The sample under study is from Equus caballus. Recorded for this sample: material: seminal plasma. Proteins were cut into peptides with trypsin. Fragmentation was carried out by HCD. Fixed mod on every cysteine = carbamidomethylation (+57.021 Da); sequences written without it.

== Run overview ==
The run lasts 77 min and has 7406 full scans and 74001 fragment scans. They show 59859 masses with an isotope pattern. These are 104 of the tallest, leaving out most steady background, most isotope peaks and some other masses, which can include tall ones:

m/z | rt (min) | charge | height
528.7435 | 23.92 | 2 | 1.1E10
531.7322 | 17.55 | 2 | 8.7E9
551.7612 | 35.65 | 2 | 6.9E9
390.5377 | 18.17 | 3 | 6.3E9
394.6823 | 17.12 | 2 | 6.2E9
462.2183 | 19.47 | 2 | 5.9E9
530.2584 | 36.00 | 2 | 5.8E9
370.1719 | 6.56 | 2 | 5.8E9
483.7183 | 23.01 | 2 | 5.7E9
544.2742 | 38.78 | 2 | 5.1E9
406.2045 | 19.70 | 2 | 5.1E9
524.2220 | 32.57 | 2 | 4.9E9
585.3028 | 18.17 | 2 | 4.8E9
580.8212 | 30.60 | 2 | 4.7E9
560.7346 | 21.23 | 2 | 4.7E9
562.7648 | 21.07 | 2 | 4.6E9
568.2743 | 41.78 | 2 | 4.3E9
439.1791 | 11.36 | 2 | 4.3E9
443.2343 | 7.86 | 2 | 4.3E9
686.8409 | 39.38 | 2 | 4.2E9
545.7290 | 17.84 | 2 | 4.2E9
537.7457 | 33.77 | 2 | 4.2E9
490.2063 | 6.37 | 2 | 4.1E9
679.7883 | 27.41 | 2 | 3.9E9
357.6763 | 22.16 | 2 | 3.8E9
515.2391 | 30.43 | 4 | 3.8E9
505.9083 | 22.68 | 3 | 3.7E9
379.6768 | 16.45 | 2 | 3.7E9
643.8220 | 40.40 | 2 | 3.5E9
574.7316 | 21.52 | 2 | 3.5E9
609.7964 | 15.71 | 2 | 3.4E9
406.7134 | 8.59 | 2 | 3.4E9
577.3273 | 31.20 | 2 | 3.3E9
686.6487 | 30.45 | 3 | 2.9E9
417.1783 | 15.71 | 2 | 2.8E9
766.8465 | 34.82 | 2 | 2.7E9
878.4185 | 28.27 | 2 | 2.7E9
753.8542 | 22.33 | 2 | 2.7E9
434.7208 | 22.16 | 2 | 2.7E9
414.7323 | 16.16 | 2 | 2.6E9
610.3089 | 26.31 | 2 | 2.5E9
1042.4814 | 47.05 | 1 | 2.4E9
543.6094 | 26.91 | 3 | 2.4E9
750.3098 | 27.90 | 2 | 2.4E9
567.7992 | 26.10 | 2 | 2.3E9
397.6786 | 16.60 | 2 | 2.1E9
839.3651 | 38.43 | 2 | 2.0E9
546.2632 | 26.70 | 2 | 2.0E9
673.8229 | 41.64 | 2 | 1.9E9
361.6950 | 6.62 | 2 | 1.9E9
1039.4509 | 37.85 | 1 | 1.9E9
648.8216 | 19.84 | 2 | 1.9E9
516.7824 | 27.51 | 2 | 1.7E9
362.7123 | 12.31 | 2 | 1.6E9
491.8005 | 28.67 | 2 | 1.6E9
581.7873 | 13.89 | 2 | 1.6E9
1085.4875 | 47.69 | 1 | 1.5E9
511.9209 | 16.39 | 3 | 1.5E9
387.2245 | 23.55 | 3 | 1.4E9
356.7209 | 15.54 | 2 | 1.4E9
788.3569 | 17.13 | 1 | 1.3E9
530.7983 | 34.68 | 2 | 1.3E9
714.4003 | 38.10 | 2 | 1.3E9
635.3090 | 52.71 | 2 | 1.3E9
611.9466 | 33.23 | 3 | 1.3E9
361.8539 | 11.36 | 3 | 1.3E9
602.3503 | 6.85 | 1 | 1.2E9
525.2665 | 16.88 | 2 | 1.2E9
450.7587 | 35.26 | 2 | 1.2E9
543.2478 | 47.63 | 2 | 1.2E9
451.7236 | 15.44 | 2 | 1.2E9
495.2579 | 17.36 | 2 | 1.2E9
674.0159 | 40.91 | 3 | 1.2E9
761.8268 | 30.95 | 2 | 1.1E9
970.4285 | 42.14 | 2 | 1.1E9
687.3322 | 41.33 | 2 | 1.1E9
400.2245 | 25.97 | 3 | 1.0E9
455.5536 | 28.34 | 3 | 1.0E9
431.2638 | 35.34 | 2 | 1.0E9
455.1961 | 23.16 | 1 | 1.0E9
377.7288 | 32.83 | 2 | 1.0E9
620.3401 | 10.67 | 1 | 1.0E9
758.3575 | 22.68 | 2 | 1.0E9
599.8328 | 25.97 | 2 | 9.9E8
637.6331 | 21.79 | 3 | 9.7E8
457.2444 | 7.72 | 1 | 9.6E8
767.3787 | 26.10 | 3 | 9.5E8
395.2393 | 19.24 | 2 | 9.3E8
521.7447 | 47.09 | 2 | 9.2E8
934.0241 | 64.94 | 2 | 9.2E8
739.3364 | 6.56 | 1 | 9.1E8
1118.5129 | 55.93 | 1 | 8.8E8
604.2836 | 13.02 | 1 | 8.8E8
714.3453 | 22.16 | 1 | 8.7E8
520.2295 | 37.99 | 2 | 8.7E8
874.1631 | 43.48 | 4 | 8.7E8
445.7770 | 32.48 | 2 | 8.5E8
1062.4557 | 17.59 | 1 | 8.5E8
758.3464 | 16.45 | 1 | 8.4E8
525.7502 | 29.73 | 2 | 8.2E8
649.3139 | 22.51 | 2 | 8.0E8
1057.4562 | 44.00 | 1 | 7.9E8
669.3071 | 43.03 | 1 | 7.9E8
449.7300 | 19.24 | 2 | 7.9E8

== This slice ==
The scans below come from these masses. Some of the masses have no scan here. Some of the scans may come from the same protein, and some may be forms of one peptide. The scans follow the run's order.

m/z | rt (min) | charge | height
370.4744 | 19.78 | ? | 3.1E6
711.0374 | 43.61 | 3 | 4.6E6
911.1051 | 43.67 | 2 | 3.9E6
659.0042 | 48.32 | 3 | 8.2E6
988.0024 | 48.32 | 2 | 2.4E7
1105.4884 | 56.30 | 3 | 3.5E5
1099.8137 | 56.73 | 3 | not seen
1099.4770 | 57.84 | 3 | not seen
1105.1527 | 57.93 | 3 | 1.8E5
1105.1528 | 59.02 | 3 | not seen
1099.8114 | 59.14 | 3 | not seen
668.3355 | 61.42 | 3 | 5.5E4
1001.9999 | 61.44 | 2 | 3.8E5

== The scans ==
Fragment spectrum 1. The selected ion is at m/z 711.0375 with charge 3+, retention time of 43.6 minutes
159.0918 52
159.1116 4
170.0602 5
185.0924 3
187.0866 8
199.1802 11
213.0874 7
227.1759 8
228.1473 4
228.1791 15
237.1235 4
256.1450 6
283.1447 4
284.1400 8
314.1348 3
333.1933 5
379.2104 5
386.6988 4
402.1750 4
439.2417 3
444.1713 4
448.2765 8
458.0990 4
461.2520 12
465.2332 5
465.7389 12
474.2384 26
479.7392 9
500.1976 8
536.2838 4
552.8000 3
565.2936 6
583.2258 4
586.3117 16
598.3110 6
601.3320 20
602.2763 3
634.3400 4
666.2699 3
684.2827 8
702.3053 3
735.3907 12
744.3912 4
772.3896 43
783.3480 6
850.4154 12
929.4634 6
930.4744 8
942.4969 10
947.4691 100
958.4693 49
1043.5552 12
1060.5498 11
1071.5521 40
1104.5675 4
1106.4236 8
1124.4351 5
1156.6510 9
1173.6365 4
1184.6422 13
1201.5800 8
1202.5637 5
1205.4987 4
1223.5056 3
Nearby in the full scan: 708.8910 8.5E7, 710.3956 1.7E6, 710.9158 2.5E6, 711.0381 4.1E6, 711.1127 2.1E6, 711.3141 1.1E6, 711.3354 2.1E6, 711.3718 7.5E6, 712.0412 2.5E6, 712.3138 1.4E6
Assignments: y4 at 448.28, y6 at 634.34, y7 at 735.39, y8 at 850.42, y9 at 947.47, y9++ at 474.24, y10 at 1060.55, y11 at 1173.64, b4 at 439.24, b5 at 586.31, b6 at 772.39, b6++ at 386.70, b7 at 958.47, b7++ at 479.74, b8 at 1071.55, b8++ at 536.28, b9 at 1184.64, y9-H2O at 929.46, y9-H2O++ at 465.23, a6 at 744.39, a7 at 930.47, a8 at 1043.56, int(PD-CO) at 185.09, int(LI-CO) at 199.18, int(PD) at 213.09, int(LI) at 227.18, int(PDT) at 314.13, int(PDTAD) at 500.20, imm(W) at 159.09
Top candidate: RNPAFWWLIPDTADTTVK
Confidence in the match: 99%
From: Deoxyribonuclease-1 (DNASE1, Q4AEE3)

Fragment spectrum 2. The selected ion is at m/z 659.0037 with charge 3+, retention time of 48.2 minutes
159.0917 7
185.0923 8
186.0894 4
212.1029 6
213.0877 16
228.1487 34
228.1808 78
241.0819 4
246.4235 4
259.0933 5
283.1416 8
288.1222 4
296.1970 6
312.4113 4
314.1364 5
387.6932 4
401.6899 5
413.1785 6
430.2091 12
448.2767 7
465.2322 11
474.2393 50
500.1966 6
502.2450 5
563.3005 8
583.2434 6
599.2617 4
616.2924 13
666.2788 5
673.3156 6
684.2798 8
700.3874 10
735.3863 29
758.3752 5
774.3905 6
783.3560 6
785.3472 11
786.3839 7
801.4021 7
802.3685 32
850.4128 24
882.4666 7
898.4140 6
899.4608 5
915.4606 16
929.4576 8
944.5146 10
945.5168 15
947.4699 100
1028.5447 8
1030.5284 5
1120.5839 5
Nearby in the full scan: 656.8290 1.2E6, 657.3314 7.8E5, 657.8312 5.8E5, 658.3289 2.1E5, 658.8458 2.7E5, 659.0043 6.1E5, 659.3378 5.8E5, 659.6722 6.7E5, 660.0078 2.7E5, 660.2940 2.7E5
Relative to scan 1, the neutral mass is about 156.10 Da lighter. Shared peaks include scan 1's y4, y7, y8, y9 and y9++. Shifted by that mass: scan 1's b4 to 283.14 (b3 here), b5 to 430.21 (b4 here), b6 to 616.29 (b5 here), b7 to 802.37 (b6 here), b8 to 915.46 (b7 here).
Assignments: y4 at 448.28, y5 at 563.30, y7 at 735.39, y8 at 850.41, y9 at 947.47, y9++ at 474.24, y15++ at 882.47, b2 at 212.10, b3 at 283.14, b4 at 430.21, b5 at 616.29, b6 at 802.37, b7 at 915.46, b8 at 1028.54, y9-H2O at 929.46, y9-H2O++ at 465.23, b4-NH3 at 413.18, b5-NH3 at 599.26, b6-NH3 at 785.35, b7-NH3 at 898.41, int(PD-CO) at 185.09, int(PD) at 213.09, int(DTA) at 288.12, int(PDT) at 314.14, int(PDTAD) at 500.20, int(PAFW) at 502.25, imm(W) at 159.09
Top candidate: NPAFWWLIPDTADTTVK
Confidence in the match: 99%
From: Deoxyribonuclease-1 (DNASE1, Q4AEE3)

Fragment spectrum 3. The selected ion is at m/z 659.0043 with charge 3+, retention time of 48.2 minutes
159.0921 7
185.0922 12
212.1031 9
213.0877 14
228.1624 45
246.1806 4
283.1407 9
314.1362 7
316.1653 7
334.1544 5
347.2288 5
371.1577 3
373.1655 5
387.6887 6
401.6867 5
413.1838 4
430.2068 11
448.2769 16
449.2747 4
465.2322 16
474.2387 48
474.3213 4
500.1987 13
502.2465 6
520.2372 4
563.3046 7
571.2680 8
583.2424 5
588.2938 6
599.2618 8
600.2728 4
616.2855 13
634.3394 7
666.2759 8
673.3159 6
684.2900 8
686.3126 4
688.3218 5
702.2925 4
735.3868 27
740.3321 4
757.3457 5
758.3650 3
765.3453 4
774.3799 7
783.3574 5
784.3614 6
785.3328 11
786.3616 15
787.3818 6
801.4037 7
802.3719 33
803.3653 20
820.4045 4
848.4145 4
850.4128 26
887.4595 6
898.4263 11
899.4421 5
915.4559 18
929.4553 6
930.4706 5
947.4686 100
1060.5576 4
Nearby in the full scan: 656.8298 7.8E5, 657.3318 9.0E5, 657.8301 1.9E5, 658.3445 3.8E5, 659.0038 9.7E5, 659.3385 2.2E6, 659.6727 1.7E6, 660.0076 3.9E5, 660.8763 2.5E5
The same precursor as scan 2 and at about the same time. Recurring here: scan 2's b6, b7, y4, y5, y7, y8, y9 and y9++.
Assignments: y2 at 246.18, y3 at 347.23, y4 at 448.28, y5 at 563.30, y6 at 634.34, y7 at 735.39, y8 at 850.41, y9 at 947.47, y9++ at 474.24, y10 at 1060.56, b2 at 212.10, b3 at 283.14, b4 at 430.21, b5 at 616.29, b6 at 802.37, b7 at 915.46, y9-H2O at 929.46, y9-H2O++ at 465.23, b4-NH3 at 413.18, b5-NH3 at 599.26, b6-H2O at 784.36, b6-NH3 at 785.33, b7-NH3 at 898.43, a5 at 588.29, a7 at 887.46, int(PD-CO) at 185.09, int(PD) at 213.09, int(PDT) at 314.14, int(PAF) at 316.17, int(FW) at 334.15, int(WW) at 373.17, int(PDTAD) at 500.20, int(PAFW) at 502.25, int(FWW) at 520.24, int(PAFWW) at 688.32, int(PAFWWL) at 801.40, imm(W) at 159.09
Top candidate: NPAFWWLIPDTADTTVK
Confidence in the match: 99%
From: Deoxyribonuclease-1 (DNASE1, Q4AEE3)

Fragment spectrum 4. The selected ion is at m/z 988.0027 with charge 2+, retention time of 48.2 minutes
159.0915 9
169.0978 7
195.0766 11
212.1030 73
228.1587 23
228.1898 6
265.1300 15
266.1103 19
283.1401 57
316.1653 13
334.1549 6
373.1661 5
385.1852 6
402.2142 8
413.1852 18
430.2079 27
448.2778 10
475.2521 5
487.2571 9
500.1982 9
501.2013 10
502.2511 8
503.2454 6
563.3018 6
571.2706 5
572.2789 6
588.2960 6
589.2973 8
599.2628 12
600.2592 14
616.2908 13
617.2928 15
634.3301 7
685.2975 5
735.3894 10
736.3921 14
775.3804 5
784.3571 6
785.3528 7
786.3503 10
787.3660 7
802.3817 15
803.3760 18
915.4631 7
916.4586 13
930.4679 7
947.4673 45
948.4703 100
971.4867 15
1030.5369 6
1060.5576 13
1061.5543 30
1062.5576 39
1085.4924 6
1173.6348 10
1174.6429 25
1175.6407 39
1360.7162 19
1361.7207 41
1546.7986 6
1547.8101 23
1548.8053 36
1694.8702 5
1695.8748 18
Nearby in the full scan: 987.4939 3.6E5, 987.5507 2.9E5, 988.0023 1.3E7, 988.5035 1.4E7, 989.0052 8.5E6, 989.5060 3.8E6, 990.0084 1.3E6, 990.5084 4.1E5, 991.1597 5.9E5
The same neutral mass as scan 3, in a different charge state and at about the same time. Recurring here: scan 3's b4, b5, b7, y4, y5, y7, y9 and y10.
Assignments: y4 at 448.28, y5 at 563.30, y7 at 735.39, y9 at 947.47, y10 at 1060.56, y11 at 1173.63, b2 at 212.10, b3 at 283.14, b4 at 430.21, b5 at 616.29, b7 at 915.46, b2-NH3 at 195.08, b3-H2O at 265.13, b3-NH3 at 266.11, b4-NH3 at 413.19, b5-NH3 at 599.26, b6-H2O at 784.36, b6-NH3 at 785.35, a4 at 402.21, a5 at 588.30, int(PAF) at 316.17, int(PDTAD) at 500.20, imm(W) at 159.09
Top candidate: NPAFWWLIPDTADTTVK
Confidence in the match: 99%
From: Deoxyribonuclease-1 (DNASE1, Q4AEE3)

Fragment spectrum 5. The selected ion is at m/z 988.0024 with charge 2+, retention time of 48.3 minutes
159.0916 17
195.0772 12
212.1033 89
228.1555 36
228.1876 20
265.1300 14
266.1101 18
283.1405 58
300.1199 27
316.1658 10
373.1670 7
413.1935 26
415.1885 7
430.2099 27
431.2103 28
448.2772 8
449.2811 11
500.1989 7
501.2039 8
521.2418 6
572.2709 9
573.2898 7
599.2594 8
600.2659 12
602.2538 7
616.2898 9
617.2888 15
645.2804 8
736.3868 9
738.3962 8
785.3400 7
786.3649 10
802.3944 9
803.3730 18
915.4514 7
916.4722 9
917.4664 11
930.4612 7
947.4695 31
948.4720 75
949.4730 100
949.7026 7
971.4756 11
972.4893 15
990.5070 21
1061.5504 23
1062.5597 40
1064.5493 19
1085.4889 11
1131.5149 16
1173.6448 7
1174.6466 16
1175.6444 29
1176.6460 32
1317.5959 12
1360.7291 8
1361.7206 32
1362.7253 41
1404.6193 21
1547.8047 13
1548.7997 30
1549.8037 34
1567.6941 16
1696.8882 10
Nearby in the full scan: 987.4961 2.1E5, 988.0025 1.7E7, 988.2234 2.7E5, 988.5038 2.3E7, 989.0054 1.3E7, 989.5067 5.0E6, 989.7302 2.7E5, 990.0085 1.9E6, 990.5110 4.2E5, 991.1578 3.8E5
Same precursor as scan 4 and at about the same time. Shared peaks include that scan's b2, b3, b4, b5, b7, y4, y9 and y11.
Assignments: y4 at 448.28, y9 at 947.47, y11 at 1173.64, b2 at 212.10, b3 at 283.14, b4 at 430.21, b5 at 616.29, b7 at 915.45, b2-NH3 at 195.08, b3-H2O at 265.13, b5-NH3 at 599.26, b6-NH3 at 785.34, int(PAF) at 316.17, int(PDTAD) at 500.20, imm(W) at 159.09
Top candidate: NPAFWWLIPDTADTTVK
Confidence in the match: 99%
From: Deoxyribonuclease-1 (DNASE1, Q4AEE3)

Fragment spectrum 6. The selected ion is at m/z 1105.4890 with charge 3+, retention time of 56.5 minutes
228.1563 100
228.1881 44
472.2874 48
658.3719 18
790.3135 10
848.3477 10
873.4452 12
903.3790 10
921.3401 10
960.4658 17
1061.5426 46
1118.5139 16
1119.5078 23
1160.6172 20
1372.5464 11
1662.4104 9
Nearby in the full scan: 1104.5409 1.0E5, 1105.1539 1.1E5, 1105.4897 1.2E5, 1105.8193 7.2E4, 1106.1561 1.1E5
Assignments: y4 at 472.29, y5 at 658.37, y7 at 873.45, y9 at 1061.54, y10 at 1160.62, b6 at 790.31, b7 at 921.34
Top candidate: WDMEDIMLM(+15.99)GDFNAGCSYVTSSQWPSIR picked at isotope +2
Confidence in the match: 60%
Close rivals: WDMEDIM(+15.99)LMGDFNAGCSYVTSSQWPSIR picked at isotope +2 (20%); WDMEDIMLM(+15.99)GDFN(+0.98)AGCSYVTSSQWPSIR picked at isotope +1 (5%)
From: Deoxyribonuclease-1 (DNASE1, Q4AEE3)

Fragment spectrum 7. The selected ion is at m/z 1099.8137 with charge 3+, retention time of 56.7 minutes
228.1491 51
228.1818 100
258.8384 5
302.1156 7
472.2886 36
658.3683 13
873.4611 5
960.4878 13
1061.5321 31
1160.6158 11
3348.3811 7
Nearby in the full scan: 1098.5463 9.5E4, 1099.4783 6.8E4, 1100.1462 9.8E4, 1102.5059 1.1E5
Assignments: y4 at 472.29, y5 at 658.37, y7 at 873.46, y8 at 960.49, y9 at 1061.53, y10 at 1160.62, b2 at 302.12
Top candidate: WDMEDIMLMGDFNAGCSYVTSSQWPSIR picked at isotope +1
Confidence in the match: 90%
From: Deoxyribonuclease-1 (DNASE1, Q4AEE3)

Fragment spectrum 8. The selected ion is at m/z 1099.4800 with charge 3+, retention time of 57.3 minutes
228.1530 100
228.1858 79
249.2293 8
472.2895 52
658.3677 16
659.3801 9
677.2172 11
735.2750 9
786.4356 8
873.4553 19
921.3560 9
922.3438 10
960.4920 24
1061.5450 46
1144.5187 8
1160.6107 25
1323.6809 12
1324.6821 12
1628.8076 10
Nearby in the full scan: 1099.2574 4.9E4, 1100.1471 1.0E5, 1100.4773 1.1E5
Assignments: y4 at 472.29, y5 at 658.37, y6 at 786.44, y7 at 873.46, y8 at 960.49, y9 at 1061.55, y10 at 1160.61, y11 at 1323.68, b5 at 677.22, b7 at 921.36, y11 M+1 at 1324.68
Top candidate: WDMEDIMLMGDFNAGCSYVTSSQWPSIR
Confidence in the match: 90%
From: Deoxyribonuclease-1 (DNASE1, Q4AEE3)

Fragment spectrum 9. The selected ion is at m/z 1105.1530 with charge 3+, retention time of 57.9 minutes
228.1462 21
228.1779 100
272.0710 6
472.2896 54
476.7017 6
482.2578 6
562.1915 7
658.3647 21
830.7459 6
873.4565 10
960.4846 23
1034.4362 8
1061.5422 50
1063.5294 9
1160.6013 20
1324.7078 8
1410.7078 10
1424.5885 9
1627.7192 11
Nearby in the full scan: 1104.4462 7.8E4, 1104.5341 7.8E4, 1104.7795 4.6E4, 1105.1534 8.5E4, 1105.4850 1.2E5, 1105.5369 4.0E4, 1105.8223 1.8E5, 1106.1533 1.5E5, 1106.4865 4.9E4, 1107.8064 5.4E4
Assignments: y4 at 472.29, y5 at 658.36, y7 at 873.46, y8 at 960.48, y9 at 1061.54, y10 at 1160.60, y12 at 1410.71, b4 at 562.19, b8 at 1034.44
Top candidate: WDMEDIMLM(+15.99)GDFNAGCSYVTSSQWPSIR picked at isotope +1
Confidence in the match: 55%
Close rivals: WDMEDIM(+15.99)LMGDFNAGCSYVTSSQWPSIR picked at isotope +1 (20%); WDM(+15.99)EDIMLMGDFNAGCSYVTSSQWPSIR picked at isotope +1 (5%)
From: Deoxyribonuclease-1 (DNASE1, Q4AEE3)

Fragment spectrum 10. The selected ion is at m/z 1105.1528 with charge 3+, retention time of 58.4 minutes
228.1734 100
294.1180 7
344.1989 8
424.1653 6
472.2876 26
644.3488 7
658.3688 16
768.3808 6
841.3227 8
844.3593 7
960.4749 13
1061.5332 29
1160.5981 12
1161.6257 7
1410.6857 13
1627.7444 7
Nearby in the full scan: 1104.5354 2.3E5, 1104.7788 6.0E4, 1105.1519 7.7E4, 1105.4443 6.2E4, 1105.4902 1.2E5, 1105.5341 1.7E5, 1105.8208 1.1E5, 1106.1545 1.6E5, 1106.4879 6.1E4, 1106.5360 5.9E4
Assignments: y4 at 472.29, y5 at 658.37, y8 at 960.47, y9 at 1061.53, y10 at 1160.60, y12 at 1410.69, y14 at 1627.74
Top candidate: WDMEDIM(+15.99)LMGDFNAGCSYVTSSQWPSIR picked at isotope +1
Confidence in the match: 30%
Close rivals: WDM(+15.99)EDIMLMGDFNAGCSYVTSSQWPSIR picked at isotope +1 (25%); WDMEDIMLM(+15.99)GDFNAGCSYVTSSQWPSIR picked at isotope +1 (25%); W(+15.99)DMEDIMLMGDFNAGCSYVTSSQWPSIR picked at isotope +1 (5%)
From: Deoxyribonuclease-1 (DNASE1, Q4AEE3)

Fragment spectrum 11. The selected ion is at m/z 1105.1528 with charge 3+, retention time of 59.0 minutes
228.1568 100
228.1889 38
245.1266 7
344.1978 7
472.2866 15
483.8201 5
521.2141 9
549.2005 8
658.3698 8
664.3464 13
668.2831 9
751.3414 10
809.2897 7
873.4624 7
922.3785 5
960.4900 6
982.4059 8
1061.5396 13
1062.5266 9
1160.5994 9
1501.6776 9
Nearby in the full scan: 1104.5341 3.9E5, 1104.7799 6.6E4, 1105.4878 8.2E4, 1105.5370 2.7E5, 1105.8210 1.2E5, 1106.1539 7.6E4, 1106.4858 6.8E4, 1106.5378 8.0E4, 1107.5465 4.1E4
Assignments: y4 at 472.29, y5 at 658.37, y7 at 873.46, y8 at 960.49, y9 at 1061.54, y10 at 1160.60
Top candidate: WDMEDIM(+15.99)LMGDFNAGCSYVTSSQWPSIR picked at isotope +1
Confidence in the match: 20%
Close rivals: WDM(+15.99)EDIMLMGDFNAGCSYVTSSQWPSIR picked at isotope +1 (15%); WDMEDIMLM(+15.99)GDFNAGCSYVTSSQWPSIR picked at isotope +1 (15%)
From: Deoxyribonuclease-1 (DNASE1, Q4AEE3), if the peptide is right

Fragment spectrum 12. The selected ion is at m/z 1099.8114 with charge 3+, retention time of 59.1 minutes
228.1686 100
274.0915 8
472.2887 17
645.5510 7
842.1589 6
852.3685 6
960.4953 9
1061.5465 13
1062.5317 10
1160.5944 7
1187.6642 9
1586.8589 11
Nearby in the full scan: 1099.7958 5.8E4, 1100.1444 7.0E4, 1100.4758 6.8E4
Assignments: y4 at 472.29, y8 at 960.50, y9 at 1061.55, y10 at 1160.59
Top candidate: WDMEDIMLMGDFNAGCSYVTSSQWPSIR picked at isotope +1
Confidence in the match: 60%
From: Deoxyribonuclease-1 (DNASE1, Q4AEE3), if the peptide is right

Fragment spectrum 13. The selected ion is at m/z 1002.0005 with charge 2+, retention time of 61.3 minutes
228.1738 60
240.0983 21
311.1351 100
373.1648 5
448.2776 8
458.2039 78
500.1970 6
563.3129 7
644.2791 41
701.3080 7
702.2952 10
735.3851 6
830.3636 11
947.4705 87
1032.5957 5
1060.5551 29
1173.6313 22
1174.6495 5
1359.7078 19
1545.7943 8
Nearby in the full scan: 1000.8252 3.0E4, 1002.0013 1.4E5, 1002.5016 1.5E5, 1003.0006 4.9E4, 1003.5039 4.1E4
Relative to scan 3, this peptide measures about 28.00 Da heavier. The peaks in common include scan 3's y4, y7, y9 and y10. Shifted by that mass: scan 3's b2 to 240.10, b3 to 311.14, b4 to 458.20, b5 to 644.28, b6 to 830.36.
Assignments: y4 at 448.28, y7 at 735.39, y9 at 947.47, y10 at 1060.56, y11 at 1173.63, y12 at 1359.71, y13 at 1545.79, b2 at 240.10, b3 at 311.14, b4 at 458.20, b5 at 644.28, b6 at 830.36, int(WW) at 373.16, int(PDTAD) at 500.20
Top candidate: (+27.99)-NPAFWWLIPDTADTTVK
Confidence in the match: 90%
From: Deoxyribonuclease-1 (DNASE1, Q4AEE3)

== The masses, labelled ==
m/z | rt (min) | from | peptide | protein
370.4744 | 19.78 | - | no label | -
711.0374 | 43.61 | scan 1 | RNPAFWWLIPDTADTTVK | DNASE1
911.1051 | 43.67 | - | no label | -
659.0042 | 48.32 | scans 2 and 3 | NPAFWWLIPDTADTTVK | DNASE1
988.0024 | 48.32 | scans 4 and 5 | NPAFWWLIPDTADTTVK | DNASE1
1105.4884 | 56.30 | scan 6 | WDMEDIMLM(+15.99)GDFNAGCSYVTSSQWPSIR picked at isotope +2 (modification uncertain) | DNASE1
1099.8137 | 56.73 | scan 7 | WDMEDIMLMGDFNAGCSYVTSSQWPSIR picked at isotope +1 | DNASE1
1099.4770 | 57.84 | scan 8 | WDMEDIMLMGDFNAGCSYVTSSQWPSIR | DNASE1
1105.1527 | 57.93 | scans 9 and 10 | WDMEDIMLM(+15.99)GDFNAGCSYVTSSQWPSIR picked at isotope +1 (site uncertain) | DNASE1
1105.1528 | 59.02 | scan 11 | WDMEDIM(+15.99)LMGDFNAGCSYVTSSQWPSIR picked at isotope +1 (only a guess) | DNASE1, if the peptide is right
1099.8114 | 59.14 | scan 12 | WDMEDIMLMGDFNAGCSYVTSSQWPSIR picked at isotope +1 (uncertain) | DNASE1, if the peptide is right
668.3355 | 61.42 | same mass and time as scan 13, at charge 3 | (+27.99)-NPAFWWLIPDTADTTVK | DNASE1
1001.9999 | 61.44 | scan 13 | (+27.99)-NPAFWWLIPDTADTTVK | DNASE1

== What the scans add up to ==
- Scans 1, 2, 3, 4, 5, 6, 7, 8, 9, 10 and 13: 3 peptides of Deoxyribonuclease-1 (DNASE1, Q4AEE3). These scans cover residues 180-207 and 210-227 of its 282 residues. Scans 11 and 12 may belong here too.